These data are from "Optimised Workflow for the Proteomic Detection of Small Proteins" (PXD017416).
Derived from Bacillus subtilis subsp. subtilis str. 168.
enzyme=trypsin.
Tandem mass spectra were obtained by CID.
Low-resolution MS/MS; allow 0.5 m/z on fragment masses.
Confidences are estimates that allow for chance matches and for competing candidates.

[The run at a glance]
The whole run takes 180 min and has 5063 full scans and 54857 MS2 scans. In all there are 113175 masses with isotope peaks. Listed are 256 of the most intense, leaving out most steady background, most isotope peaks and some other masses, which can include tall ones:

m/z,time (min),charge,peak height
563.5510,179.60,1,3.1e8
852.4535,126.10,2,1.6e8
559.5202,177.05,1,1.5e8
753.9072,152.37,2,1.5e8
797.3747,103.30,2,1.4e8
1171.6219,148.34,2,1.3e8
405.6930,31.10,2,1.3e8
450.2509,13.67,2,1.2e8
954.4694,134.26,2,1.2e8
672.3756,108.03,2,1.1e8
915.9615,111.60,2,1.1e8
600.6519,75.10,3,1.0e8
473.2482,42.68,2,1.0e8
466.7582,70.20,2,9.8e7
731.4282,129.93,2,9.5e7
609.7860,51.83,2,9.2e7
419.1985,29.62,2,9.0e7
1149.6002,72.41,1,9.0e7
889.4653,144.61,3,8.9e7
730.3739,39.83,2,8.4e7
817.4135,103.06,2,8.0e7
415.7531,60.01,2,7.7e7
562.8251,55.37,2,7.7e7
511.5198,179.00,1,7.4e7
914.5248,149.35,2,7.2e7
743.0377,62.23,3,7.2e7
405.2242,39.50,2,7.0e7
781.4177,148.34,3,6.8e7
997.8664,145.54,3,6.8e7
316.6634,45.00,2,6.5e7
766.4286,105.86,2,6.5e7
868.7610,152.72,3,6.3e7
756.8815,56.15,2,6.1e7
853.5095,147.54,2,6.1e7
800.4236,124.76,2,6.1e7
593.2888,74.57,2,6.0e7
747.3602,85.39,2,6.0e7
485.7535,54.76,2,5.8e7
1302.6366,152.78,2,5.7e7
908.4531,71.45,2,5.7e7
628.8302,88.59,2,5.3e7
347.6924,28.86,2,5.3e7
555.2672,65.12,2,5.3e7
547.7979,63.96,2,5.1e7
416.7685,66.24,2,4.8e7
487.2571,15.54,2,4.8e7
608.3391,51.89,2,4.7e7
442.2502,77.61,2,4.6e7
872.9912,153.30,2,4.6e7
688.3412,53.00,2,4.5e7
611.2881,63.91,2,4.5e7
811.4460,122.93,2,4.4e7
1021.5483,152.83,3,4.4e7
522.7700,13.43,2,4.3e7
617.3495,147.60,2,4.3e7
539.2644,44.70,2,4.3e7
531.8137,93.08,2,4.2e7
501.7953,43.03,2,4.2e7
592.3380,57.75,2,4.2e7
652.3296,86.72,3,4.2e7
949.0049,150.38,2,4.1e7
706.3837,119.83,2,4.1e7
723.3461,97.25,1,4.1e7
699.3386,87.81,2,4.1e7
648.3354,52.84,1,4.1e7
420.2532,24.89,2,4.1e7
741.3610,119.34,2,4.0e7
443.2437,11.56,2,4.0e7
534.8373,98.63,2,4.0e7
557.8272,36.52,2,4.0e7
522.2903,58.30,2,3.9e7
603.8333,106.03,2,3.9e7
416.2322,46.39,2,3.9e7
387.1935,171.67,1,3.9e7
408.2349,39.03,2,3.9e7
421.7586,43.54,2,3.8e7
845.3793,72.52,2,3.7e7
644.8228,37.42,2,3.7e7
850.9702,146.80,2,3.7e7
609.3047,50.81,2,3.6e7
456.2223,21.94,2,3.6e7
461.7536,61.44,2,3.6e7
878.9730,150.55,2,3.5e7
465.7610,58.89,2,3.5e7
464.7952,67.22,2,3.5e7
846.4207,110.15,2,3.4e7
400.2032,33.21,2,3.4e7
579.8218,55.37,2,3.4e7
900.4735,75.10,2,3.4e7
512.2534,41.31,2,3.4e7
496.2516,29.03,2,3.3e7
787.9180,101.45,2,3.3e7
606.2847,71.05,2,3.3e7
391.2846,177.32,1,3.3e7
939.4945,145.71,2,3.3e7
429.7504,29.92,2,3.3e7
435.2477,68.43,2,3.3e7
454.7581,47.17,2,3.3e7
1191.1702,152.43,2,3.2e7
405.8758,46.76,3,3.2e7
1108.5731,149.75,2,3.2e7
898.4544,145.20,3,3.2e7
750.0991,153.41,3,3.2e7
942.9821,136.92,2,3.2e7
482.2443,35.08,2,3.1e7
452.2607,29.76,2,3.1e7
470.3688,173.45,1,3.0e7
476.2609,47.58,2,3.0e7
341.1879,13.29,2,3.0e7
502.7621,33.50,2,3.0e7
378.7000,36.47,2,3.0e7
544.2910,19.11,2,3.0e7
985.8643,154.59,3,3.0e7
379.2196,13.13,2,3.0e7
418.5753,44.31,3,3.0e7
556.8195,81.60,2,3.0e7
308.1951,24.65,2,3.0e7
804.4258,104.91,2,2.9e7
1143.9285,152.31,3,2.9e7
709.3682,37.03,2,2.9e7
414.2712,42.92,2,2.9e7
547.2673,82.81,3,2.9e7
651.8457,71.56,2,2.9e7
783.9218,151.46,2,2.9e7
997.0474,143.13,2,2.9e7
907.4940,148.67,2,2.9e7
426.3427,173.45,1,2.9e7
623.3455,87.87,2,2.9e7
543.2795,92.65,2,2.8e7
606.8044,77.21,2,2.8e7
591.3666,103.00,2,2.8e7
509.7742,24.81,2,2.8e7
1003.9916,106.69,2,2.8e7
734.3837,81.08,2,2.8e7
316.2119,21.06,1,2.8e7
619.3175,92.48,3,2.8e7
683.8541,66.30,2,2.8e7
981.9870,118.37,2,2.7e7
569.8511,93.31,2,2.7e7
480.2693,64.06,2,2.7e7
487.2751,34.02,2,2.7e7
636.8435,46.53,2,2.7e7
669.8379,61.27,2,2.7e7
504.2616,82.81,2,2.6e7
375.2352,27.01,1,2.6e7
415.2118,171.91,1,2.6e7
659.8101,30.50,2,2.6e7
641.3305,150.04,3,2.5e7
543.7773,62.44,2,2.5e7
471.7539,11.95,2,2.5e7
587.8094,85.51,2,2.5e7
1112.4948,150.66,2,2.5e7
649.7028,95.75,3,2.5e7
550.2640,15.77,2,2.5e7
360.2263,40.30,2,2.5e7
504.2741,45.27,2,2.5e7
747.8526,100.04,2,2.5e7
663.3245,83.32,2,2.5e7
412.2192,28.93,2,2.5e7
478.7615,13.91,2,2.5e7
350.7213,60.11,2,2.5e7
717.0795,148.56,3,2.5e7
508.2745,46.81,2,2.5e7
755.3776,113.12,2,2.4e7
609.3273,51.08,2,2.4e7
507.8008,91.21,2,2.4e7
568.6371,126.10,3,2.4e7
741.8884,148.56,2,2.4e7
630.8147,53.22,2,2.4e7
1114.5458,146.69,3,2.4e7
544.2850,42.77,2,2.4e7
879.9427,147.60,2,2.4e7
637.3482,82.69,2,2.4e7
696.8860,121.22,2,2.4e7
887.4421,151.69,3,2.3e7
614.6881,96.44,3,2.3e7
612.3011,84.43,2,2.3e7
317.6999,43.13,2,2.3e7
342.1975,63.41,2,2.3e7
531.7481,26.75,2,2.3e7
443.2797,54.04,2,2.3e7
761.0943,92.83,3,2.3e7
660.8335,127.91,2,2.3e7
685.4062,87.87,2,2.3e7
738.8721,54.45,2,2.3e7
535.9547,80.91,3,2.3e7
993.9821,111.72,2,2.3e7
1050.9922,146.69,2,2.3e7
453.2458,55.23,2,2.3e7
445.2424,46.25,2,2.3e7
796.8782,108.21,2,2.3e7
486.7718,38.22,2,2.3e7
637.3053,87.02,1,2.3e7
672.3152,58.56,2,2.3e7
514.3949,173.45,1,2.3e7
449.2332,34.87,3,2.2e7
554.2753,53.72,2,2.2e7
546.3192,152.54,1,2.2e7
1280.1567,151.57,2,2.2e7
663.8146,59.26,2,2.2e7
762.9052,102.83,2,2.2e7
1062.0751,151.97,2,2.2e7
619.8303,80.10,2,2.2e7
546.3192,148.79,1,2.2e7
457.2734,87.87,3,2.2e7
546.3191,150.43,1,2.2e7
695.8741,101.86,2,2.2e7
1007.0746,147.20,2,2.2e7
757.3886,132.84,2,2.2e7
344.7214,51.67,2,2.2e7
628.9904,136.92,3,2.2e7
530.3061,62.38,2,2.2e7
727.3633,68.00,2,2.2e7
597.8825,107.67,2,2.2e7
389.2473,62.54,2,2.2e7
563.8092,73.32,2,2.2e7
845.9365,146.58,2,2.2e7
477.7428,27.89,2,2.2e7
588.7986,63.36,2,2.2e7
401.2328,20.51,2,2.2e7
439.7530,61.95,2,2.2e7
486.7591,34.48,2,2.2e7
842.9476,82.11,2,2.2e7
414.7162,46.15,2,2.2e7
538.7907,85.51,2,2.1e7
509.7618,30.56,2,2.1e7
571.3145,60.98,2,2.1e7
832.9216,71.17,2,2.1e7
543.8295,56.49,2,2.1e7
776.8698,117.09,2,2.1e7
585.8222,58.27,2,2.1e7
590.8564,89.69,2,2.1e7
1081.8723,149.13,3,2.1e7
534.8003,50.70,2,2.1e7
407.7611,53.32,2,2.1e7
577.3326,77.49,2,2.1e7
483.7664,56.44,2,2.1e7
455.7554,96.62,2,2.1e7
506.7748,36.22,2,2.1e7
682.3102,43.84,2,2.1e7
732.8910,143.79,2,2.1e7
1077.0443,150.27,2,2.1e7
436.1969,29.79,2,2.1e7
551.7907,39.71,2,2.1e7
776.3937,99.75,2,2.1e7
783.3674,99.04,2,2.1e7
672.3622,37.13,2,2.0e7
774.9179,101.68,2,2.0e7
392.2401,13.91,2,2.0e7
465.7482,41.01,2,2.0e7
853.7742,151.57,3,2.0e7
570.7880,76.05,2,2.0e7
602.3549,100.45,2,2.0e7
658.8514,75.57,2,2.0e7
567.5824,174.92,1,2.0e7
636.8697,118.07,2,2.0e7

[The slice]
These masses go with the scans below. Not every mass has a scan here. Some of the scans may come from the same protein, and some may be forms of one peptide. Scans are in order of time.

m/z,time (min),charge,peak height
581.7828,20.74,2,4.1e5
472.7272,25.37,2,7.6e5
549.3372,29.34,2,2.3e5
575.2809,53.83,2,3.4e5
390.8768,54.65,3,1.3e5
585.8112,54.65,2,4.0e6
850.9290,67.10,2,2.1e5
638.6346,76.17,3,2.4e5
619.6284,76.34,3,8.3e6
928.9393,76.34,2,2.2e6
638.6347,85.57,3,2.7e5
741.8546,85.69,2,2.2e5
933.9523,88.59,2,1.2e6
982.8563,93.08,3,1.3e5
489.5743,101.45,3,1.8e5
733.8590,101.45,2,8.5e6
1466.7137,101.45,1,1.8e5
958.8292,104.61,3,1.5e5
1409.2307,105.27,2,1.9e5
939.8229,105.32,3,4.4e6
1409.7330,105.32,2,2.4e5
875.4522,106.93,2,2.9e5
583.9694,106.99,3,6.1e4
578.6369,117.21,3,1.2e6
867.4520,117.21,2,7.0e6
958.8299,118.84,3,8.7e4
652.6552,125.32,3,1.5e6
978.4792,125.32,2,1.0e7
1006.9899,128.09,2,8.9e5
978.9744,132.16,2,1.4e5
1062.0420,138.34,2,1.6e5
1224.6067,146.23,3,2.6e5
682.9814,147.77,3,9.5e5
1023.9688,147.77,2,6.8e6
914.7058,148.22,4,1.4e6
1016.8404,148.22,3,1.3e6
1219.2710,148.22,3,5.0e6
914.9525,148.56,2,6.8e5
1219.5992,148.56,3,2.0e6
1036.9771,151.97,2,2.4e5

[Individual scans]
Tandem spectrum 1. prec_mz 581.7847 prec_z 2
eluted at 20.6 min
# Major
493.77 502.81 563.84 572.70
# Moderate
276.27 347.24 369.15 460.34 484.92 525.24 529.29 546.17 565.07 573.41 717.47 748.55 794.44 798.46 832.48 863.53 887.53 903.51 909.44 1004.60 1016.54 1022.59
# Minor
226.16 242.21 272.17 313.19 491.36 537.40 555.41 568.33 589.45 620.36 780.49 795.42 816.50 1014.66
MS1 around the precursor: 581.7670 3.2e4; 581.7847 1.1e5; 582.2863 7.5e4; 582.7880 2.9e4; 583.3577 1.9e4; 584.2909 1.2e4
Peak labels:
y2+ +EK: 276.27
y3+ +A: 347.24
y4+ +L: 460.34
y5+ +E: 589.45
y6+ +Q: 717.47
y7+ +D: 832.48
y8+ +A: 903.51
y9+ +T: 1004.60
y9++: 502.81
b8+: 816.50
b9+ +A: 887.53
b10+ +E: 1016.54
y9-H2O++: 493.77
b3-H2O+: 242.21
b4-H2O+: 313.19
b8-H2O+: 798.46
p-H2O++: 572.70
Sequence: ASTADQELAEK
Confidence in the match: firm
From: 1-pyrroline-5-carboxylate dehydrogenase (rocA, P39634)

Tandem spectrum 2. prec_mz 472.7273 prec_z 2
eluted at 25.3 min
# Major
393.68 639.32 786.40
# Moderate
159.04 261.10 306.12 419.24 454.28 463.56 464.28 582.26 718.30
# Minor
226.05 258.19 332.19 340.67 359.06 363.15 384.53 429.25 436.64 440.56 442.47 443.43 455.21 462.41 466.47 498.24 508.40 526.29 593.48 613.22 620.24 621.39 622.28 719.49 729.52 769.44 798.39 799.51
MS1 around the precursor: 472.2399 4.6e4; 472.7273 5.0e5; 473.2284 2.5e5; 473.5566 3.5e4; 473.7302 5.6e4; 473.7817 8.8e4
Peak labels:
y3+ +GQK: 332.19
y4+ +S: 419.24
y5+ +Y: 582.26
y6+ +G: 639.32
y7+ +F: 786.40
y7++: 393.68
b2+ +SA: 159.04
b3+ +F: 306.12
b4+ +G: 363.15
b5+ +Y: 526.29
b6+ +S: 613.22
b8+ +GQ: 798.39
p-H2O++: 463.56
b8+ isotope: 799.51
Sequence: SAFGYSGQK
Confidence in the match: firm
From: 1-pyrroline-5-carboxylate dehydrogenase (rocA, P39634)

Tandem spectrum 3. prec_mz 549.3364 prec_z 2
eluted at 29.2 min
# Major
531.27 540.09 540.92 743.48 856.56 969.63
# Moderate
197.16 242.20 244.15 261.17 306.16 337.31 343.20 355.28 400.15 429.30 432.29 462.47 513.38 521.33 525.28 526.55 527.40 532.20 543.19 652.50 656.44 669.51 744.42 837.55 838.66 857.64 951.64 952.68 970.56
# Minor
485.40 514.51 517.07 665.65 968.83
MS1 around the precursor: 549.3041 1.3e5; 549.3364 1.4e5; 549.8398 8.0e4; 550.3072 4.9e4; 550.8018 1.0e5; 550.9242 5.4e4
Peak labels:
y2+ +NK: 261.17
y4+ +PA: 429.30
y6+ +IN: 656.44
y7+ +S: 743.48
y8+ +I: 856.56
y9+ +I: 969.63
y9++: 485.40
b2+ +KI: 242.20
b3+ +I: 355.28
b6+ +SIN: 669.51
b8+ +PA: 837.55
b9+ +N: 951.64
y2-NH3+: 244.15
y5-H2O+: 525.28
b3-H2O+: 337.31
b6-NH3+: 652.50
p-H2O++: 540.09
y7+ isotope: 744.42
y8+ isotope: 857.64
y9+ isotope: 970.56
Sequence: KIISINPANK
Confidence in the match: firm
From: 1-pyrroline-5-carboxylate dehydrogenase (rocA, P39634)

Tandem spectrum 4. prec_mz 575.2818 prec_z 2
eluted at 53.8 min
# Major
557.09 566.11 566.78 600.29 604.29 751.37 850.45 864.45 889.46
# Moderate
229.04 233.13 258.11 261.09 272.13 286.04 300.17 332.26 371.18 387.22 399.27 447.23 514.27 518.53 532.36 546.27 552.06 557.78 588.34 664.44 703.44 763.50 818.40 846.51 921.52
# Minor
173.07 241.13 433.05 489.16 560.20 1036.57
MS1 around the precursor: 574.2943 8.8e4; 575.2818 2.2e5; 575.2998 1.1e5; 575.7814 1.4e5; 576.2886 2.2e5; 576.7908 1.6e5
Peak labels:
y4+: 489.16
y5+ +D: 604.29
y6+ +V: 703.44
y7+ +D: 818.40
y8+ +A: 889.46
y9+ +F: 1036.57
b2+ +IF: 261.09
b3+ +A: 332.26
b4+ +D: 447.23
b5+ +V: 546.27
a2+: 233.13
p-H2O++: 566.11
Sequence: IFADVDENAR
Confidence in the match: firm
From: 1-pyrroline-5-carboxylate dehydrogenase (rocA, P39634)

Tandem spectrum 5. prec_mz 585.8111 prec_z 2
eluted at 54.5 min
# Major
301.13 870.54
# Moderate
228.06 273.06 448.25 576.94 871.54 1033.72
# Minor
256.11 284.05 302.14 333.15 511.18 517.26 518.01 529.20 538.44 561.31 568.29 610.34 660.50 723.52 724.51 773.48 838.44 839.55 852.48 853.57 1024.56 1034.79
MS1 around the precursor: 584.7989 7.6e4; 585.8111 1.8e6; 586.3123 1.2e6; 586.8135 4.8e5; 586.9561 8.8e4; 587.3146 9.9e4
Peak labels:
y3+ +GEK: 333.15
y4+ +N[Deamidated]: 448.25
y5+ +I: 561.31
y8+ +PLV: 870.54
y9+ +Y: 1033.72
y9++: 517.26
b2+ +HY: 301.13
b5+ +PLV: 610.34
b6+ +I: 723.52
b7+ +N[Deamidated]: 838.44
b9+ +GE: 1024.56
y8-H2O+: 852.48
b2-NH3+: 284.05
a2+: 273.06
p-H2O++: 576.94
b6+ isotope: 724.51
b7+ isotope: 839.55
y8+ isotope: 871.54
y9+ isotope: 1034.79
Sequence: HYPLVIN[Deamidated]GEK
Confidence in the match: firm
From: 1-pyrroline-5-carboxylate dehydrogenase (rocA, P39634)

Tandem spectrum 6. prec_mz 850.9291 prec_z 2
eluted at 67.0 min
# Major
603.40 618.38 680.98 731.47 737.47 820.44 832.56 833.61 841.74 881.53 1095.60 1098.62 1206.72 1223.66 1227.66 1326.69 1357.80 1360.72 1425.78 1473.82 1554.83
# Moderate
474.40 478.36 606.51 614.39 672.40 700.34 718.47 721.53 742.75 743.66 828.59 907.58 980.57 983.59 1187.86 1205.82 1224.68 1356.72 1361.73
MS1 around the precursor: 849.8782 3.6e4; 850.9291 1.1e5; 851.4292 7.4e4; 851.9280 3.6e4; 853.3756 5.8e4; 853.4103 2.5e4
Peak labels:
y4+: 474.40
y5+ +E: 603.40
y6+ +D: 718.47
y7+ +Y: 881.53
y8+ +V: 980.57
y9+ +D: 1095.60
y10+ +Q: 1223.66
y11+ +H: 1360.72
y11++: 680.98
y12+ +I: 1473.82
y12++: 737.47
b4+: 478.36
b5+ +Q: 606.51
b6+ +D: 721.53
b7+ +V: 820.44
b8+ +Y: 983.59
b9+ +D: 1098.62
b10+ +E: 1227.66
b10++: 614.39
b11+ +V: 1326.69
b12+ +V: 1425.78
b13+ +E: 1554.83
y6-H2O+: 700.34
p-H2O++: 841.74
y10+ isotope: 1224.68
y11+ isotope: 1361.73
Sequence: [Carbamidomethyl]-AVIHQDVYDEVVEK
Confidence in the match: fair
From: 1-pyrroline-5-carboxylate dehydrogenase (rocA, P39634), if the peptide is right

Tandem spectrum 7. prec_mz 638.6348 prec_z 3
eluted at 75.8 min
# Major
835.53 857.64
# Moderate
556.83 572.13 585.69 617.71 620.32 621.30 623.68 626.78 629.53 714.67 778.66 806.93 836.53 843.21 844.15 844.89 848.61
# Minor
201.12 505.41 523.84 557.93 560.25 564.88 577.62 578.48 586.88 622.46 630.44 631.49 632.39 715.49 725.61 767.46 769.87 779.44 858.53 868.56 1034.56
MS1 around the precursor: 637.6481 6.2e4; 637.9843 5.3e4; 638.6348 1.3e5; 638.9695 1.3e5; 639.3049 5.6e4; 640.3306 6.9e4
Peak labels:
y4+: 505.41
y6+ +DF: 767.46
y7+ +T: 868.56
y9++ +PF: 556.83
y10++ +E: 621.30
y12++ +AH: 725.61
y13++ +Y: 806.93
y14++ +T: 857.64
b9++: 523.84
y14-H2O++ or b14++: 848.61
Sequence: TVTYAHEPFTDFTE[Carbamidomethyl]AK
Confidence in the match: tentative
Not ruled out: TVTYAHEPFTD[Carbamidomethyl]FTEAK [speculative]
From: 1-pyrroline-5-carboxylate dehydrogenase (rocA, P39634), if the peptide is right

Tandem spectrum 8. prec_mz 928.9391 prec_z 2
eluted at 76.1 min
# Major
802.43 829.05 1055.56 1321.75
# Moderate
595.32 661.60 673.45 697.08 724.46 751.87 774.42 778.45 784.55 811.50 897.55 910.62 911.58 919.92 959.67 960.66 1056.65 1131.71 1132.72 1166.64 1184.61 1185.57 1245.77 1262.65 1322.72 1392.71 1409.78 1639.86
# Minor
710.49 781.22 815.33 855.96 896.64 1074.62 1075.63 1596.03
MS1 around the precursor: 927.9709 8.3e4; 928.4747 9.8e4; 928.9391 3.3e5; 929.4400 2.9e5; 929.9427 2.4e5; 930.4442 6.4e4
Peak labels:
y5+: 595.32
y6+ +D: 710.49
y7+ +T: 811.50
y9+ +PF: 1055.56
y10+ +E: 1184.61
y11+ +H: 1321.75
y11++: 661.60
y12+ +A: 1392.71
y12++: 697.08
y13++ +Y: 778.45
y14++ +T: 829.05
b6+: 673.45
b7+ +E: 802.43
b11+: 1262.65
b12+ +F: 1409.78
b15++ +TEA: 855.96
y10-H2O+: 1166.64
b7-H2O+: 784.55
a7+: 774.42
p-H2O++: 919.92
y9+ isotope: 1056.65
y10+ isotope: 1185.57
y11+ isotope: 1322.72
Sequence: TVTYAHEPFTDFTEAK
Confidence in the match: firm
From: 1-pyrroline-5-carboxylate dehydrogenase (rocA, P39634)

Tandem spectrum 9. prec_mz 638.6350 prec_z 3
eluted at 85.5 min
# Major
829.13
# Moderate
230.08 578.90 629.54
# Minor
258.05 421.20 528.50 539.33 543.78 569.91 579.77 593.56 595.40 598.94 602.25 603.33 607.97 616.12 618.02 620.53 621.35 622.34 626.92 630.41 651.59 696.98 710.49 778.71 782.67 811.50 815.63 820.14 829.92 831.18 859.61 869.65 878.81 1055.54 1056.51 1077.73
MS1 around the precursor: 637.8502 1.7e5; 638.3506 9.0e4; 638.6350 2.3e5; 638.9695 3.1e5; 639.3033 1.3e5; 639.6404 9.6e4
Relative to scan 8, the neutral mass is about 57.02 Da heavier. Recurring here: scan 8's y7+, y9+, y12++, y13++ and y14++.
Peak labels:
y7+: 811.50
y9+ +PF: 1055.54
y9++: 528.50
y12++ +AHE: 696.98
y13++ +Y: 778.71
y14++ +T: 829.13
y15++ +V: 878.81
b2+ +[Carbamidomethyl]-TV: 258.05
y14-H2O++: 820.14
a2+: 230.08
y9+ isotope: 1056.51
Sequence: [Carbamidomethyl]-TVTYAHEPFTDFTEAK
Confidence in the match: fair
From: 1-pyrroline-5-carboxylate dehydrogenase (rocA, P39634), if the peptide is right

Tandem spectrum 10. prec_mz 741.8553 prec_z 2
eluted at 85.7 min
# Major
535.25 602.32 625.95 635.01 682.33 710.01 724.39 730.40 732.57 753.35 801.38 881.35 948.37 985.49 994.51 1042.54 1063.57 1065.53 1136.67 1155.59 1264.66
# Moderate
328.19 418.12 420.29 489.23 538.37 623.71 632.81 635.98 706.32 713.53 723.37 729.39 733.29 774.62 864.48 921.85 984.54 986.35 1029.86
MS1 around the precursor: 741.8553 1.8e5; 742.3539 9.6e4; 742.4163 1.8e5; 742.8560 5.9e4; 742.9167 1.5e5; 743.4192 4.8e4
Peak labels:
y3+ +SWK: 420.29
y4+ +D: 535.25
y5+ +F: 682.33
y6+ +A: 753.35
y7+ +Q: 881.35
y8+ +L: 994.51
y9+ +A: 1065.53
y10+ +A: 1136.67
y11+ +Q: 1264.66
y11++: 632.81
y12++ +M[Oxidation]: 706.32
b4+: 418.12
b5+ +A: 489.23
b6+ +L: 602.32
b7+ +Q: 730.40
b8+ +A: 801.38
b9+ +F: 948.37
b10+ +D: 1063.57
y7-NH3+: 864.48
p-H2O++: 732.57
Sequence: AM[Oxidation]QAALQAFDSWK
Confidence in the match: firm
From: 1-pyrroline-5-carboxylate dehydrogenase (rocA, P39634)

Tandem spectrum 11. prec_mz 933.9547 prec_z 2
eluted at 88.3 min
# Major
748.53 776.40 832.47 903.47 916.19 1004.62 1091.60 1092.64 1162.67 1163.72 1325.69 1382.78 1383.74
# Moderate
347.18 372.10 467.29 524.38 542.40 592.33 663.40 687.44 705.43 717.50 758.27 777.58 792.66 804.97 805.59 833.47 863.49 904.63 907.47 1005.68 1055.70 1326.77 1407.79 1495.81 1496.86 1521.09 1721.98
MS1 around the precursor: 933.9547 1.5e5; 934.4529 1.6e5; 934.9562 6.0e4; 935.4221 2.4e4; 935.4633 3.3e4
Against scan 1, the neutral mass is about 704.34 Da heavier. The peaks in common include scan 1's y3+, y6+, y7+, y8+ and y9+.
Peak labels:
y3+ +AEK: 347.18
y6+ +QEL: 717.50
y7+ +D: 832.47
y8+ +A: 903.47
y9+ +T: 1004.62
y10+ +S: 1091.60
y11+ +A: 1162.67
y12+ +Y: 1325.69
y12++: 663.40
y13+ +G: 1382.78
y14+ +I: 1495.81
y15++ +I: 804.97
b3+ +EEI: 372.10
b5+ +IG: 542.40
b6+ +Y: 705.43
b7+ +A: 776.40
b8+ +S: 863.49
b13+: 1407.79
b4-H2O+: 467.29
b5-H2O+: 524.38
b6-H2O+: 687.44
y14++ or a7+: 748.53
b7+ isotope: 777.58
y7+ isotope: 833.47
y8+ isotope: 904.63
y9+ isotope: 1005.68
y10+ isotope: 1092.64
y11+ isotope: 1163.72
y12+ isotope: 1326.77
y13+ isotope: 1383.74
y14+ isotope: 1496.86
Sequence: EEIIGYASTADQELAEK
Confidence in the match: firm
From: 1-pyrroline-5-carboxylate dehydrogenase (rocA, P39634)

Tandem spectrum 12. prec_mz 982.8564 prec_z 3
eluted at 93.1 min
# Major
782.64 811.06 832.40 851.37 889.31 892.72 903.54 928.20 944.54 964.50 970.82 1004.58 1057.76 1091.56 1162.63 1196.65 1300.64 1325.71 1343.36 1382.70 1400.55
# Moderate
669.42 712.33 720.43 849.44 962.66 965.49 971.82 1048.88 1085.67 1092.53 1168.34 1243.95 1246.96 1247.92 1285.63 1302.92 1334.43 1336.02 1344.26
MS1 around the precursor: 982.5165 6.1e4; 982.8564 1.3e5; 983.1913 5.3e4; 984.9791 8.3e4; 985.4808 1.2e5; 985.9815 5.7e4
Peak labels:
y7+: 832.40
y8+ +A: 903.54
y9+ +T: 1004.58
y10+ +S: 1091.56
y11+ +A: 1162.63
y12+ +Y: 1325.71
y13+ +G: 1382.70
b14++: 782.64
b15++ +G: 811.06
b16++ +Y: 892.72
b17++ +A: 928.20
b20++ +STA: 1057.76
b23++ +DQE: 1243.95
b24++ +L: 1300.64
b25++ +A: 1336.02
b26++ +E: 1400.55
b18-H2O++: 962.66
b20-H2O++: 1048.88
b6+ or b12++: 669.42
y10+ isotope: 1092.53
Sequence: KIISINPANKEEIIGYASTADQELAEK as its M+1 isotope
Confidence in the match: good
From: 1-pyrroline-5-carboxylate dehydrogenase (rocA, P39634)

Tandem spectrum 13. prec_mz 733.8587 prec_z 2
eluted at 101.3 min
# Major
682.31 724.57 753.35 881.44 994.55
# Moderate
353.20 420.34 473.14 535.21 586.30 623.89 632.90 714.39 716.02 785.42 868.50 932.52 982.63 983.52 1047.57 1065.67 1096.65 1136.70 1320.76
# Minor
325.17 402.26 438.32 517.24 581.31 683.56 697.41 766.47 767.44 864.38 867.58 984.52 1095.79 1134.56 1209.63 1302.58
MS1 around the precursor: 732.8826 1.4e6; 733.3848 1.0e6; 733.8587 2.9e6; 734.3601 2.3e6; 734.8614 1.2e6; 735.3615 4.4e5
Compared with scan 10, this peptide measures about 15.99 Da lighter. Shared peaks include scan 10's y4+, y5+, y6+, y7+, y8+, y9+, y10+ and y11++. Shifted by that mass: that scan's b5+ to 473.14, b6+ to 586.30, b7+ to 714.39, b8+ to 785.42, b9+ to 932.52.
Peak labels:
y3+ +SWK: 420.34
y4+ +D: 535.21
y5+ +F: 682.31
y6+ +A: 753.35
y7+ +Q: 881.44
y8+ +L: 994.55
y9+ +A: 1065.67
y10+ +A: 1136.70
y11++ +Q: 632.90
b5+: 473.14
b6+ +L: 586.30
b7+ +Q: 714.39
b8+ +A: 785.42
b9+ +F: 932.52
b10+ +D: 1047.57
b11+ +S: 1134.56
b12+ +W: 1320.76
y4-H2O+: 517.24
y7-NH3+: 864.38
y11-H2O++: 623.89
b7-NH3+: 697.41
b12-H2O+: 1302.58
p-H2O++: 724.57
Sequence: AMQAALQAFDSWK
Confidence in the match: firm
From: 1-pyrroline-5-carboxylate dehydrogenase (rocA, P39634)

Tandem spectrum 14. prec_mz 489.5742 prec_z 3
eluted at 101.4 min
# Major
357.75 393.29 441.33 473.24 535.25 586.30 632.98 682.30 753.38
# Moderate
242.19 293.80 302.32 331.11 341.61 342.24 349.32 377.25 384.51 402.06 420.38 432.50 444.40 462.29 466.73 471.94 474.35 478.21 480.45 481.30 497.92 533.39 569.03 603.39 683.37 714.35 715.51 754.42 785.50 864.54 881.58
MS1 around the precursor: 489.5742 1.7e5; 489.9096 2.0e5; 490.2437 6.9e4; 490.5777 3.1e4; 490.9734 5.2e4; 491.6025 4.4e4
Same neutral mass as scan 13, at another charge and at about the same time. Recurring here: that scan's b6+, b7+, b8+, y3+, y4+, y5+, y6+ and y11++.
Peak labels:
y3+ +SWK: 420.38
y4+ +D: 535.25
y5+ +F: 682.30
y5++: 341.61
y6+ +A: 753.38
y6++: 377.25
y7++ +Q: 441.33
y8++ +L: 497.92
y9++ +A: 533.39
y10++ +A: 569.03
y11++ +Q: 632.98
b3+ +AMQ: 331.11
b4+ +A: 402.06
b5+ +A: 473.24
b6+ +L: 586.30
b6++: 293.80
b7+ +Q: 714.35
b7++: 357.75
b8+ +A: 785.50
b8++: 393.29
b9++ +F: 466.73
b5+ isotope: 474.35
y5+ isotope: 683.37
b7+ isotope: 715.51
y6+ isotope: 754.42
Sequence: AMQAALQAFDSWK
Confidence in the match: firm
From: 1-pyrroline-5-carboxylate dehydrogenase (rocA, P39634)

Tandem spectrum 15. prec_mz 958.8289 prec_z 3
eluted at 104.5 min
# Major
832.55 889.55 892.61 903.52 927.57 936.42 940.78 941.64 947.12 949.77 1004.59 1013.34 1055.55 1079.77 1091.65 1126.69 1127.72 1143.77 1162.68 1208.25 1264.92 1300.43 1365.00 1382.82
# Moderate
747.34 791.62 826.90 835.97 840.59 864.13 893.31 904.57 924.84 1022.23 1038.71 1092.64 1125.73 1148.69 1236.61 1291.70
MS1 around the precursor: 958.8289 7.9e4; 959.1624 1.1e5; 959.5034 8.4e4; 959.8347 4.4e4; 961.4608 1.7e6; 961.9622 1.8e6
Peak labels:
y7+: 832.55
y8+ +A: 903.52
y9+ +T: 1004.59
y10+ +S: 1091.65
y11+ +A: 1162.68
y13+ +GY: 1382.82
b13++: 747.34
b16++ +GYA: 892.61
b17++ +S: 936.42
b19++ +TA: 1022.23
b20++ +D: 1079.77
b21++ +Q: 1143.77
b22++ +E: 1208.25
b23++ +L: 1264.92
b24++ +A: 1300.43
b25++ +E: 1365.00
y8+ isotope: 904.57
y10+ isotope: 1092.64
Sequence: [Carbamidomethyl]-IISINPANKEEIIGYASTADQELAEK
Confidence in the match: speculative
From: 1-pyrroline-5-carboxylate dehydrogenase (rocA, P39634), if the peptide is right

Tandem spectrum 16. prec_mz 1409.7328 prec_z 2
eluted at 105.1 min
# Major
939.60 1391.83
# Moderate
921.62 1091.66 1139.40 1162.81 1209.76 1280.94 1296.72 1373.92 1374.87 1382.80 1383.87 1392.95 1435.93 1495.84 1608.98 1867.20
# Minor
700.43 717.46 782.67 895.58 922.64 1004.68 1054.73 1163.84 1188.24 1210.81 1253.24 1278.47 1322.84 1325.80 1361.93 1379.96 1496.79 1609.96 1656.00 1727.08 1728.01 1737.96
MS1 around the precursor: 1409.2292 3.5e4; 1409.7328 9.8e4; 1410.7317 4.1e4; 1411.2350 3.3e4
Peak labels:
y6+: 717.46
y9+ +TAD: 1004.68
y10+ +S: 1091.66
y11+ +A: 1162.81
y12+ +Y: 1325.80
y13+ +G: 1382.80
y14+ +I: 1495.84
y15+ +I: 1608.98
y16+ +E: 1737.96
y21++: 1139.40
b11+: 1209.76
b12+ +I: 1322.84
b13+ +I: 1435.93
b15+ +GY: 1656.00
b16+ +A: 1727.08
y6-NH3+: 700.43
y11+ isotope: 1163.84
b11+ isotope: 1210.81
y13+ isotope: 1383.87
y14+ isotope: 1496.79
y15+ isotope: 1609.96
b16+ isotope: 1728.01
Sequence: IISINPANKEEIIGYASTADQELAEK as its M+1 isotope
Confidence in the match: good
From: 1-pyrroline-5-carboxylate dehydrogenase (rocA, P39634)

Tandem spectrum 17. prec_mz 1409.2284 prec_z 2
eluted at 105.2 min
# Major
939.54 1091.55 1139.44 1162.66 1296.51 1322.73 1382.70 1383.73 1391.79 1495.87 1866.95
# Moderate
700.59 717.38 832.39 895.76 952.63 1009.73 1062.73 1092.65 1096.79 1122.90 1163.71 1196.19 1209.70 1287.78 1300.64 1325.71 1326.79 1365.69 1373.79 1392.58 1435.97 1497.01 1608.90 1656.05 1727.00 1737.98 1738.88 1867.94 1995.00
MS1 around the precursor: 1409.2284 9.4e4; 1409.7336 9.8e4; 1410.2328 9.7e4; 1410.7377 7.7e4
Relative to scan 11, the neutral mass is about 950.55 Da heavier. The peaks in common include that scan's y6+, y7+, y10+, y11+, y12+, y13+ and y14+. Moved by the same mass: that scan's b3+ to 1322.73 (b12+ here), b6+ to 1656.05 (b15+ here), b7+ to 1727.00 (b16+ here).
Peak labels:
y6+: 717.38
y7+ +D: 832.39
y10+ +STA: 1091.55
y11+ +A: 1162.66
y12+ +Y: 1325.71
y13+ +G: 1382.70
y14+ +I: 1495.87
y15+ +I: 1608.90
y16+ +E: 1737.98
y17+ +E: 1866.95
y18+ +K: 1995.00
y21++ +PAN: 1139.44
y22++ +N: 1196.19
y24++ +SI: 1296.51
b11+: 1209.70
b12+ +I: 1322.73
b13+ +I: 1435.97
b15+ +GY: 1656.05
b16+ +A: 1727.00
y13-NH3+: 1365.69
b10-H2O+: 1062.73
y10+ isotope: 1092.65
y11+ isotope: 1163.71
y12+ isotope: 1326.79
y13+ isotope: 1383.73
y14+ isotope: 1497.01
y16+ isotope: 1738.88
y17+ isotope: 1867.94
Sequence: IISINPANKEEIIGYASTADQELAEK
Confidence in the match: firm
From: 1-pyrroline-5-carboxylate dehydrogenase (rocA, P39634)

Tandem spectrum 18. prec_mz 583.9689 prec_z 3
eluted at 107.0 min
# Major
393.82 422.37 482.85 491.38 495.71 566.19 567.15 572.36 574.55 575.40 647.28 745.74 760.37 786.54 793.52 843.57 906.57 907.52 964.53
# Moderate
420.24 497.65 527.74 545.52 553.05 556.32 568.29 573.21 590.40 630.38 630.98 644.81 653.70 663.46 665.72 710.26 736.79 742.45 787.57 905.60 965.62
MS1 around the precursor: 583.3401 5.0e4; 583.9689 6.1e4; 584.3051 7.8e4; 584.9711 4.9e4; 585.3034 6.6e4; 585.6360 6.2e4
Peak labels:
y3+ +IC[Carbamidomethyl]K: 420.24
y4+ +A: 491.38
y5+ +V: 590.40
y7+ +PV: 786.54
y7++: 393.82
y8+ +G: 843.57
y8++: 422.37
y9++ +F: 495.71
y13++: 745.74
b5+: 647.28
b6+ +I: 760.37
b7+ +F: 907.52
b8+ +G: 964.53
b8++: 482.85
b6-H2O+: 742.45
b14-H2O++: 793.52
b11++ or b5-NH3+: 630.38
y7+ isotope: 787.57
b8+ isotope: 965.62
Sequence: LM[Oxidation]QEEIFGPVVAIC[Carbamidomethyl]K
Confidence in the match: firm
From: 1-pyrroline-5-carboxylate dehydrogenase (rocA, P39634)

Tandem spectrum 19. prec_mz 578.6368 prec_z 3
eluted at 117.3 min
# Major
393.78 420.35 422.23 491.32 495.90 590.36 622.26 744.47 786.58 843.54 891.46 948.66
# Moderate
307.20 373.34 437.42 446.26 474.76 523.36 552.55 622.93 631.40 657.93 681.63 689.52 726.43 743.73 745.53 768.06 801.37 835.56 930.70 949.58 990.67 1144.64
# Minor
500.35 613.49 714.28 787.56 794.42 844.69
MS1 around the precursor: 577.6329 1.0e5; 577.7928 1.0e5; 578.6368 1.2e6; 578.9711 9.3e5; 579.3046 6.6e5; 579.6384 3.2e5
Compared with scan 18, this peptide measures about 16.00 Da lighter. Shared peaks include scan 18's y3+, y4+, y5+, y7+, y7++, y8+, y8++ and y9++. Moved by the same mass, divided by the ion's charge: scan 18's b5+ to 631.40, b6+ to 744.47, b7+ to 891.46, b8+ to 948.66, b8++ to 474.76.
Peak labels:
y2+ +C[Carbamidomethyl]K: 307.20
y3+ +I: 420.35
y4+ +A: 491.32
y5+ +V: 590.36
y6+ +V: 689.52
y7+ +P: 786.58
y7++: 393.78
y8+ +G: 843.54
y8++: 422.23
y9+ +F: 990.67
y9++: 495.90
y10++ +I: 552.55
y12++ +EE: 681.63
b3+ +LMQ: 373.34
b5+ +EE: 631.40
b6+ +I: 744.47
b7+ +F: 891.46
b7++: 446.26
b8+ +G: 948.66
b8++: 474.76
b9++ +P: 523.36
b10+ +V: 1144.64
b11++ +V: 622.26
b12++ +A: 657.93
b14++ +IC[Carbamidomethyl]: 794.42
b6-H2O+: 726.43
b7-H2O++: 437.42
y7+ isotope: 787.56
y8+ isotope: 844.69
b8+ isotope: 949.58
Sequence: LMQEEIFGPVVAIC[Carbamidomethyl]K
Confidence in the match: firm
From: 1-pyrroline-5-carboxylate dehydrogenase (rocA, P39634)

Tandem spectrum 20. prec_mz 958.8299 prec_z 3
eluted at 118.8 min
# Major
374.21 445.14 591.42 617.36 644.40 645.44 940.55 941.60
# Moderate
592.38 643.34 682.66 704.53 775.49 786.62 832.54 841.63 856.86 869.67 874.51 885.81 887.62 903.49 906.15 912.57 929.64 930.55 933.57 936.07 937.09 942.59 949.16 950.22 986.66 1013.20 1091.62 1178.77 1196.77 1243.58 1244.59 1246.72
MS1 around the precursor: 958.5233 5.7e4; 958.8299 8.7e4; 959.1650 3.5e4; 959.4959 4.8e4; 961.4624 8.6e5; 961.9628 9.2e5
Peak labels:
y7+: 832.54
y8+ +A: 903.49
y10+ +ST: 1091.62
y16++: 869.67
b14++: 775.49
b15++ +Y: 856.86
b17++ +AS: 936.07
b18++ +T: 986.66
b19-H2O++: 1013.20
Sequence: [Carbamidomethyl]-IISINPANKEEIIGYASTADQELAEK
Confidence in the match: speculative
From: 1-pyrroline-5-carboxylate dehydrogenase (rocA, P39634), if the peptide is right

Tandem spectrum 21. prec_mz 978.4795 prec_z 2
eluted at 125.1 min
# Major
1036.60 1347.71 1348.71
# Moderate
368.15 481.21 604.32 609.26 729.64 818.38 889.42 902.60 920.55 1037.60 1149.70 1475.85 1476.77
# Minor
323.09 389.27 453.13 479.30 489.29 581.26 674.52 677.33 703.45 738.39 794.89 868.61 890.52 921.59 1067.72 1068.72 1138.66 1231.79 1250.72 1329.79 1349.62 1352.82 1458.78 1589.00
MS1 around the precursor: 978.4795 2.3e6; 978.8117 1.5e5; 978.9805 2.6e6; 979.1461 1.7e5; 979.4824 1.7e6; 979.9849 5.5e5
Against scan 4, this peptide measures about 806.40 Da heavier. Recurring here: scan 4's y4+, y5+, y6+, y7+, y8+ and y9+. Moved by the same mass: scan 4's b2+ to 1067.72 (b9+ here), b3+ to 1138.66 (b10+ here), b5+ to 1352.82 (b12+ here).
Peak labels:
y4+: 489.29
y5+ +D: 604.32
y6+ +V: 703.45
y7+ +D: 818.38
y8+ +A: 889.42
y9+ +F: 1036.60
y10+ +I: 1149.70
y11+ +T: 1250.72
y12+ +P: 1347.71
y12++: 674.52
y13+ +Q: 1475.85
y13++: 738.39
y14+ +I: 1589.00
y15++ +F: 868.61
b3+ +GYF: 368.15
b4+ +I: 481.21
b5+ +Q: 609.26
b8+ +PTI: 920.55
b9+ +F: 1067.72
b10+ +A: 1138.66
b12+ +DV: 1352.82
y12-H2O+: 1329.79
y13-NH3+: 1458.78
y13-H2O++: 729.64
b8-H2O+: 902.60
a4+: 453.13
a5+: 581.26
y8+ isotope: 890.52
b8+ isotope: 921.59
y9+ isotope: 1037.60
b9+ isotope: 1068.72
y12+ isotope: 1348.71
y13+ isotope: 1476.77
Sequence: GYFIQPTIFADVDENAR
Confidence in the match: firm
From: 1-pyrroline-5-carboxylate dehydrogenase (rocA, P39634)

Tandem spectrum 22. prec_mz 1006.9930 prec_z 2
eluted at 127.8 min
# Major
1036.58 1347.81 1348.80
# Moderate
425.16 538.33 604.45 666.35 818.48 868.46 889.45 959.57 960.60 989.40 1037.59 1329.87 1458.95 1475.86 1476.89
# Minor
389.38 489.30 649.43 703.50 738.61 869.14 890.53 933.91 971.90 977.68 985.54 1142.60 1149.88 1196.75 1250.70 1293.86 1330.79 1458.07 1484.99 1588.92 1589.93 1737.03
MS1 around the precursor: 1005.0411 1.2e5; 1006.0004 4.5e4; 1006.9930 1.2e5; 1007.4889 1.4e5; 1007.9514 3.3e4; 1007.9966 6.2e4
Relative to scan 21, the neutral mass is about 57.03 Da heavier. Recurring here: scan 21's y9+, y10+, y11+, y12+, y13+, y13++, y14+ and y15++. Moved by the same mass: scan 21's b3+ to 425.16, b4+ to 538.33, b5+ to 666.35, b8+ to 977.68.
Peak labels:
y4+: 489.30
y5+ +D: 604.45
y6+ +V: 703.50
y7+ +D: 818.48
y8+ +A: 889.45
y9+ +F: 1036.58
y10+ +I: 1149.88
y11+ +T: 1250.70
y12+ +P: 1347.81
y13+ +Q: 1475.86
y13++: 738.61
y14+ +I: 1588.92
y15++ +F: 868.46
b3+ +[Carbamidomethyl]-GYF: 425.16
b4+ +I: 538.33
b5+ +Q: 666.35
b8+ +PTI: 977.68
y12-H2O+: 1329.87
y13-NH3+: 1458.95
b5-NH3+: 649.43
b8-H2O+: 959.57
b11-NH3+: 1293.86
y8+ isotope: 890.53
y9+ isotope: 1037.59
y12+ isotope: 1348.80
y13+ isotope: 1476.89
y14+ isotope: 1589.93
Sequence: [Carbamidomethyl]-GYFIQPTIFADVDENAR
Confidence in the match: fair
From: 1-pyrroline-5-carboxylate dehydrogenase (rocA, P39634), if the peptide is right

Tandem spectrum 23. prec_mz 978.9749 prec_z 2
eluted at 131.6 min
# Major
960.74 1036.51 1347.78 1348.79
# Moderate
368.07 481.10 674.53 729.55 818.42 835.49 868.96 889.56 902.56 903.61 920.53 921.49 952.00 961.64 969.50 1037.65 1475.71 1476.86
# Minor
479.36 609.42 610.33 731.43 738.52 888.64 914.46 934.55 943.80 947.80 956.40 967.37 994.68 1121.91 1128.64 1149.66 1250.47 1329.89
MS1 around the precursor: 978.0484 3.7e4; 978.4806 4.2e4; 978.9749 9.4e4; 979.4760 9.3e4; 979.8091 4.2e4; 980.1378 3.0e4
Compared with scan 21, the neutral mass is about 0.99 Da heavier. The peaks in common include that scan's y7+, y8+, y9+, y10+, y11+, y12+, y12++ and y15++.
Peak labels:
y7+: 818.42
y8+ +A: 889.56
y9+ +F: 1036.51
y10+ +I: 1149.66
y11+ +T: 1250.47
y12+ +P: 1347.78
y12++: 674.53
y13+ +Q[Deamidated]: 1476.86
y15++ +FI: 868.96
b3+ +GYF: 368.07
b4+ +I: 481.10
b8+: 921.49
y12-H2O+: 1329.89
b8-H2O+: 903.61
y9+ isotope: 1037.65
y12+ isotope: 1348.79
Sequence: GYFIQ[Deamidated]PTIFADVDENAR
Confidence in the match: fair
Not ruled out: GYFIQPTIFADVDENAR as its M+1 isotope [speculative]
From: 1-pyrroline-5-carboxylate dehydrogenase (rocA, P39634)

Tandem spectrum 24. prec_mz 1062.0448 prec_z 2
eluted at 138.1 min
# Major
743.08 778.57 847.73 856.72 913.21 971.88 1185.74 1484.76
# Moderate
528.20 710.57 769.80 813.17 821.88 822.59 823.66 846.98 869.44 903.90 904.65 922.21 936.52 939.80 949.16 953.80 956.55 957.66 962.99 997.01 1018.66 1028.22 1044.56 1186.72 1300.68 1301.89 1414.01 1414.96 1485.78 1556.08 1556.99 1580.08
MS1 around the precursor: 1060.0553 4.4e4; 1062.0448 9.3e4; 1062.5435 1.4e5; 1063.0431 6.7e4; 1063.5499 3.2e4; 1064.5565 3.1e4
Peak labels:
y7+: 710.57
y16++: 847.73
y17++ +L: 904.65
b9+: 957.66
b11+ +DL: 1185.74
b12+ +D: 1300.68
b13+ +L: 1414.01
b14+ +A: 1484.76
b14++: 743.08
b15+ +A: 1556.08
b15++: 778.57
b18++ +SSI: 922.21
b19++ +V: 971.88
b8-NH3+: 869.44
b9-H2O+: 939.80
b18-H2O++: 913.21
a10+: 1044.56
b11+ isotope: 1186.72
b13+ isotope: 1414.96
b14+ isotope: 1485.78
b15+ isotope: 1556.99
Sequence: DTVLVDKDADLDLAASSIVY
Confidence in the match: firm
From: 1-pyrroline-5-carboxylate dehydrogenase (rocA, P39634)

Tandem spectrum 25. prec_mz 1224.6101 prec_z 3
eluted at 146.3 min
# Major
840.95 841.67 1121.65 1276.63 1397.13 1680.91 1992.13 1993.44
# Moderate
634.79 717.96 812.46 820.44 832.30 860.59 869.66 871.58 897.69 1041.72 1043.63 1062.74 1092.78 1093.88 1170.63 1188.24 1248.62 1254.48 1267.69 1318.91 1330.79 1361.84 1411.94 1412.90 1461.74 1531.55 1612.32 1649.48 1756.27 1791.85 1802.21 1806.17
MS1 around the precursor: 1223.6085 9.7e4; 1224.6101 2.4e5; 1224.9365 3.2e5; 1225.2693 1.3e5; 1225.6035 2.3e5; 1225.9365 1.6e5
Peak labels:
y7+: 869.66
y9+ +GD: 1041.72
y13+: 1411.94
y16+ +PGD: 1680.91
y16++: 840.95
y17++ +I: 897.69
y20++ +LNY: 1092.78
y22++ +GV: 1170.63
y24++ +PN: 1276.63
y27++ +AGL: 1397.13
b10+: 1121.65
b18+: 1992.13
y13+ isotope: 1412.90
Sequence: FVEVM[Oxidation]EEAGLPNGVLNYIPGDGAEIGDFLVEHPK
Confidence in the match: good
From: 1-pyrroline-5-carboxylate dehydrogenase (rocA, P39634)

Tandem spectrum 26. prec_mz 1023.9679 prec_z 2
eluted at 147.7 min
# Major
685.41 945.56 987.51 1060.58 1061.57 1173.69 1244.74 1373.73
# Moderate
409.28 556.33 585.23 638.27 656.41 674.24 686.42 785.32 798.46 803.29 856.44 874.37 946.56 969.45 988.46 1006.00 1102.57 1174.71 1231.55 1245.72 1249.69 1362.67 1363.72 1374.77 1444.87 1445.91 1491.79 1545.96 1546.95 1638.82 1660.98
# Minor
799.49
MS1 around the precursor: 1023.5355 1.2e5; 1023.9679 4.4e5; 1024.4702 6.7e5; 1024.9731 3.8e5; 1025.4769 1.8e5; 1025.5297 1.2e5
Peak labels:
y3+ +YAR: 409.28
y4+ +F: 556.33
y5+ +E: 685.41
y6+ +L: 798.46
y7+ +F: 945.56
y8+ +D: 1060.58
y9+ +I: 1173.69
y10+ +A: 1244.74
y11+ +E: 1373.73
y12+ +A: 1444.87
y13+ +T: 1545.96
y14+ +D: 1660.98
b7+: 674.24
b8+ +E: 803.29
b9+ +A: 874.37
b10+ +I: 987.51
b11+ +D: 1102.57
b12+ +F: 1249.69
b13+ +L: 1362.67
b14+ +E: 1491.79
b15+ +F: 1638.82
b6-H2O+: 585.23
b7-H2O+: 656.41
b8-H2O+: 785.32
b9-H2O+: 856.44
b10-H2O+: 969.45
b12-H2O+: 1231.55
y5+ isotope: 686.42
y6+ isotope: 799.49
y7+ isotope: 946.56
b10+ isotope: 988.46
y8+ isotope: 1061.57
y9+ isotope: 1174.71
y10+ isotope: 1245.72
b13+ isotope: 1363.72
y11+ isotope: 1374.77
y12+ isotope: 1445.91
y13+ isotope: 1546.95
Sequence: EADADTAEAIDFLEFYAR
Confidence in the match: firm
From: 1-pyrroline-5-carboxylate dehydrogenase (rocA, P39634)

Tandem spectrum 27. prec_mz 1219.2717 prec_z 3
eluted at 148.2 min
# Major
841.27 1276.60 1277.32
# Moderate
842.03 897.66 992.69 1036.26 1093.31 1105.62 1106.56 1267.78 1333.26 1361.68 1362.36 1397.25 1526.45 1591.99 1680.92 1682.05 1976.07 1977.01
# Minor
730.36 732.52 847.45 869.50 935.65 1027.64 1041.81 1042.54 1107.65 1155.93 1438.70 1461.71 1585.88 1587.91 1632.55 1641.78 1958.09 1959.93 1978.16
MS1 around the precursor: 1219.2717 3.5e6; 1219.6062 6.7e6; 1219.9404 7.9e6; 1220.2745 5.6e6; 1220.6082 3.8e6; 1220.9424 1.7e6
Relative to scan 25, this peptide measures about 16.02 Da lighter. The peaks in common include scan 25's y7+, y9+, y16+, y16++, y17++ and y24++. Moved by the same mass: that scan's b10+ to 1105.62, b18+ to 1976.07.
Peak labels:
y7+: 869.50
y9+ +GD: 1041.81
y16+: 1680.92
y16++: 841.27
y17++ +I: 897.66
y19++ +NY: 1036.26
y24++: 1276.60
y26++ +GL: 1361.68
y28++ +EA: 1461.71
b8+: 935.65
b9+ +G: 992.69
b10+ +L: 1105.62
b15+: 1585.88
b18+ +NYI: 1976.07
b18-H2O+: 1958.09
b10+ isotope: 1106.56
y16+ isotope: 1682.05
b18+ isotope: 1977.01
Sequence: FVEVMEEAGLPNGVLNYIPGDGAEIGDFLVEHPK
Confidence in the match: good
From: 1-pyrroline-5-carboxylate dehydrogenase (rocA, P39634)

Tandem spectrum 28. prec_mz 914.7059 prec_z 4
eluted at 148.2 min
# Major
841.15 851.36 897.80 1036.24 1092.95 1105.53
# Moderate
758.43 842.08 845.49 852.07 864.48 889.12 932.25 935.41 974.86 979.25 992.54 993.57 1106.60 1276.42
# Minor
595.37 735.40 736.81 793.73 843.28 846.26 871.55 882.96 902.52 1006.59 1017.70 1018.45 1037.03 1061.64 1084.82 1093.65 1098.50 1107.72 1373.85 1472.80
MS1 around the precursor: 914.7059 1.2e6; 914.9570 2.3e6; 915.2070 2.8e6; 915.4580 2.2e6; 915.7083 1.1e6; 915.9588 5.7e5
Same neutral mass as scan 27, in a different charge state and at about the same time. The peaks in common include scan 27's b8+, b9+, b10+, y16++, y17++, y19++ and y24++.
Peak labels:
y16++: 841.15
y17++ +I: 897.80
y18++ +Y: 979.25
y19++ +N: 1036.24
y20++ +L: 1092.95
y24++: 1276.42
y24+++: 851.36
y29+++: 1017.70
b6+: 735.40
b7+ +E: 864.48
b8+ +A: 935.41
b9+ +G: 992.54
b10+ +L: 1105.53
b13+ +PNG: 1373.85
b14+ +V: 1472.80
b17++ +LNY: 932.25
y24-H2O+++ or y24-NH3+++: 845.49
y25+++ or y17-NH3++: 889.12
b9+ isotope: 993.57
b10+ isotope: 1106.60
Sequence: FVEVMEEAGLPNGVLNYIPGDGAEIGDFLVEHPK
Confidence in the match: good
From: 1-pyrroline-5-carboxylate dehydrogenase (rocA, P39634)

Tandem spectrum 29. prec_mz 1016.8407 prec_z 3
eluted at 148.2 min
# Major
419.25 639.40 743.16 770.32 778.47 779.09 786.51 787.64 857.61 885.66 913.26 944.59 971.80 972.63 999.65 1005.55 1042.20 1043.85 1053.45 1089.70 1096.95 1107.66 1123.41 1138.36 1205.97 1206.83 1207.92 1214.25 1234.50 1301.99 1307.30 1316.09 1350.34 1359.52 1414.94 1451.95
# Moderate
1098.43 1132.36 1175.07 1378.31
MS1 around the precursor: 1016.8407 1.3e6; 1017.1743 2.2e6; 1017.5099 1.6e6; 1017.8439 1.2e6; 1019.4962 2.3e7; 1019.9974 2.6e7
Compared with scan 24, the neutral mass is about 925.43 Da heavier. The peaks in common include scan 24's b14++, b15++ and b19++.
Peak labels:
y4+: 419.25
y6+ +GY: 639.40
y7+ +F: 786.51
y8+ +A: 857.61
y9+ +S: 944.59
y10+ +Y: 1107.66
y11+ +V: 1206.83
b14++: 743.16
b15++ +A: 778.47
b19++: 971.80
b20++ +Y: 1053.45
b21++ +S: 1096.95
b22++ +A: 1132.36
b23++ +F: 1205.97
b24++ +G: 1234.50
b25++ +Y: 1316.09
b26++ +S: 1359.52
b28++ +GQ: 1451.95
y10-H2O+: 1089.70
b18-H2O++: 913.26
y7+ isotope: 787.64
y11+ isotope: 1207.92
Sequence: DTVLVDKDADLDLAASSIVYSAFGYSGQK
Confidence in the match: good
From: 1-pyrroline-5-carboxylate dehydrogenase (rocA, P39634)

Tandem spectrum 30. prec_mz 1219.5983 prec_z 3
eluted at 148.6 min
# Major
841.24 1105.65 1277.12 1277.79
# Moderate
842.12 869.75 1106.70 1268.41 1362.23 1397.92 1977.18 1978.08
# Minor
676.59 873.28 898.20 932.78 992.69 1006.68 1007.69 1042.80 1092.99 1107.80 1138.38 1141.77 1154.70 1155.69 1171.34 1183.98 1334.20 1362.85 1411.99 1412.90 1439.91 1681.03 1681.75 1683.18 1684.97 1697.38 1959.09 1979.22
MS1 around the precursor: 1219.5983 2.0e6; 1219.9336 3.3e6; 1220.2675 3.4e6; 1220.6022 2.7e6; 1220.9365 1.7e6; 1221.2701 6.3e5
Peak labels:
y7+: 869.75
y10+ +IGD: 1154.70
y13+ +GAE: 1411.99
y16+ +PGD: 1681.03
y16++: 841.24
y20++: 1092.99
y24++: 1277.12
b9+: 992.69
b10+ +L: 1105.65
b17++: 932.78
b18+ +I: 1977.18
b18-H2O+: 1959.09
b10+ isotope: 1106.70
y10+ isotope: 1155.69
y13+ isotope: 1412.90
Sequence: FVEVMEEAGLPN[Deamidated]GVLNYIPGDGAEIGDFLVEHPK
Confidence in the match: speculative
Not ruled out: FVEVMEEAGLPNGVLN[Deamidated]YIPGDGAEIGDFLVEHPK [speculative]
From: 1-pyrroline-5-carboxylate dehydrogenase (rocA, P39634), if the peptide is right

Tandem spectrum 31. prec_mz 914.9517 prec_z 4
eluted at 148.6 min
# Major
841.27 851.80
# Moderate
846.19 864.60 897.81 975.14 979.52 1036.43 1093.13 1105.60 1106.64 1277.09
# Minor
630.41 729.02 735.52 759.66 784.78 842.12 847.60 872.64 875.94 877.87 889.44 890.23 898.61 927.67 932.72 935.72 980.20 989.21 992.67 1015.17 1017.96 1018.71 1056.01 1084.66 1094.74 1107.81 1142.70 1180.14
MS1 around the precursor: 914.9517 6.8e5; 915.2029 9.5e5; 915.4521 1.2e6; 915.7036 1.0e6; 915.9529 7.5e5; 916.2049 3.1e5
Peak labels: nothing assigned
Sequence: unidentified

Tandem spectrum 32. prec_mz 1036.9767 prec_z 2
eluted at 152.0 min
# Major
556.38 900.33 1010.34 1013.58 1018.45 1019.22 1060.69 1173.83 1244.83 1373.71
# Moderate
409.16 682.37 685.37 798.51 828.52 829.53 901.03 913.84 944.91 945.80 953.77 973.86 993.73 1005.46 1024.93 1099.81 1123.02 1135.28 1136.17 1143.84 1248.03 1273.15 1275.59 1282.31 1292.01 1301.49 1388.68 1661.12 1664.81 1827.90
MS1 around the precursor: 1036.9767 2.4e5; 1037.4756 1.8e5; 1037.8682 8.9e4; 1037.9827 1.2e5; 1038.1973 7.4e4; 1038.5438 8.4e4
Relative to scan 26, the neutral mass is about 26.02 Da heavier. Recurring here: that scan's y3+, y4+, y5+, y6+, y8+, y9+, y10+ and y11+. Shifted by that mass: scan 26's b8+ to 829.53, b9+ to 900.33, b10+ to 1013.58, b12+ to 1275.59, b13+ to 1388.68.
Peak labels:
y3+ +YAR: 409.16
y4+ +F: 556.38
y5+ +E: 685.37
y6+ +L: 798.51
y8+ +DF: 1060.69
y9+ +I: 1173.83
y10+ +A: 1244.83
y11+ +E: 1373.71
b8+: 829.53
b9+ +A: 900.33
b10+ +I: 1013.58
b12+ +DF: 1275.59
b13+ +L: 1388.68
b15+ +EF: 1664.81
b16+ +Y: 1827.90
b7-H2O+: 682.37
Sequence: [Delta:H(2)C(2)]-EADADTAEAIDFLEFYAR
Confidence in the match: good
From: 1-pyrroline-5-carboxylate dehydrogenase (rocA, P39634)

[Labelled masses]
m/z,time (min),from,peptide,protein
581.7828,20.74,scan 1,ASTADQELAEK,rocA
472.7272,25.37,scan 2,SAFGYSGQK,rocA
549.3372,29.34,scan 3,KIISINPANK,rocA
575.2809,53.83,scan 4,IFADVDENAR,rocA
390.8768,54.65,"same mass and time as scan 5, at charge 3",HYPLVIN[Deamidated]GEK,rocA
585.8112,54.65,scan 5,HYPLVIN[Deamidated]GEK,rocA
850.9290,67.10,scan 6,[Carbamidomethyl]-AVIHQDVYDEVVEK (uncertain),"rocA, if the peptide is right"
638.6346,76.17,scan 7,TVTYAHEPFTDFTE[Carbamidomethyl]AK (uncertain),"rocA, if the peptide is right"
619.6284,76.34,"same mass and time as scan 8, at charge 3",TVTYAHEPFTDFTEAK,rocA
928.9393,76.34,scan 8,TVTYAHEPFTDFTEAK,rocA
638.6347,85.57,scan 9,[Carbamidomethyl]-TVTYAHEPFTDFTEAK (uncertain),"rocA, if the peptide is right"
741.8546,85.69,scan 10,AM[Oxidation]QAALQAFDSWK,rocA
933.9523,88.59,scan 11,EEIIGYASTADQELAEK,rocA
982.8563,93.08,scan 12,KIISINPANKEEIIGYASTADQELAEK as its M+1 isotope,rocA
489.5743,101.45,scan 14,AMQAALQAFDSWK,rocA
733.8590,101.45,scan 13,AMQAALQAFDSWK,rocA
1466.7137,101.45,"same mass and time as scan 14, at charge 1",AMQAALQAFDSWK,rocA
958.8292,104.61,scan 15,[Carbamidomethyl]-IISINPANKEEIIGYASTADQELAEK (only a guess),"rocA, if the peptide is right"
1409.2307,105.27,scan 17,IISINPANKEEIIGYASTADQELAEK,rocA
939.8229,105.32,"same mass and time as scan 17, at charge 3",IISINPANKEEIIGYASTADQELAEK,rocA
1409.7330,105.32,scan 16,IISINPANKEEIIGYASTADQELAEK as its M+1 isotope,rocA
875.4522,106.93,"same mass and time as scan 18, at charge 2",LM[Oxidation]QEEIFGPVVAIC[Carbamidomethyl]K,rocA
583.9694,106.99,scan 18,LM[Oxidation]QEEIFGPVVAIC[Carbamidomethyl]K,rocA
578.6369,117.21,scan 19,LMQEEIFGPVVAIC[Carbamidomethyl]K,rocA
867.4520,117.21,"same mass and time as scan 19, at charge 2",LMQEEIFGPVVAIC[Carbamidomethyl]K,rocA
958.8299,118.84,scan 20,[Carbamidomethyl]-IISINPANKEEIIGYASTADQELAEK (only a guess),"rocA, if the peptide is right"
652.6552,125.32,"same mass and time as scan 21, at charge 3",GYFIQPTIFADVDENAR,rocA
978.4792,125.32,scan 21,GYFIQPTIFADVDENAR,rocA
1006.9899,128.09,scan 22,[Carbamidomethyl]-GYFIQPTIFADVDENAR (uncertain),"rocA, if the peptide is right"
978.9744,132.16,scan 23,GYFIQ[Deamidated]PTIFADVDENAR (uncertain),rocA
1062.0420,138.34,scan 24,DTVLVDKDADLDLAASSIVY,rocA
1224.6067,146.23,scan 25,FVEVM[Oxidation]EEAGLPNGVLNYIPGDGAEIGDFLVEHPK,rocA
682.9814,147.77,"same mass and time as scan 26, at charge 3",EADADTAEAIDFLEFYAR,rocA
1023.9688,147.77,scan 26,EADADTAEAIDFLEFYAR,rocA
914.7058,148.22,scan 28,FVEVMEEAGLPNGVLNYIPGDGAEIGDFLVEHPK,rocA
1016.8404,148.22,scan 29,DTVLVDKDADLDLAASSIVYSAFGYSGQK,rocA
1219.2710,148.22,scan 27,FVEVMEEAGLPNGVLNYIPGDGAEIGDFLVEHPK,rocA
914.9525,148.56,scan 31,no label,-
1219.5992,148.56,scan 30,FVEVMEEAGLPN[Deamidated]GVLNYIPGDGAEIGDFLVEHPK (only a guess),"rocA, if the peptide is right"
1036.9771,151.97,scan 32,[Delta:H(2)C(2)]-EADADTAEAIDFLEFYAR,rocA

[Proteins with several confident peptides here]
- Scans 1, 2, 3, 4, 5, 8, 10, 11, 12, 13, 14, 16, 17, 18, 19, 21, 23, 24, 25, 26, 27, 28, 29 and 32: 16 peptides of 1-pyrroline-5-carboxylate dehydrogenase (rocA, P39634). These scans cover residues 2-17, 36-45, 51-90, 129-146, 217-250, 291-319 and 395-426 of its 515 residues. Scans 6, 7, 9, 15, 20, 22 and 30 may belong here too.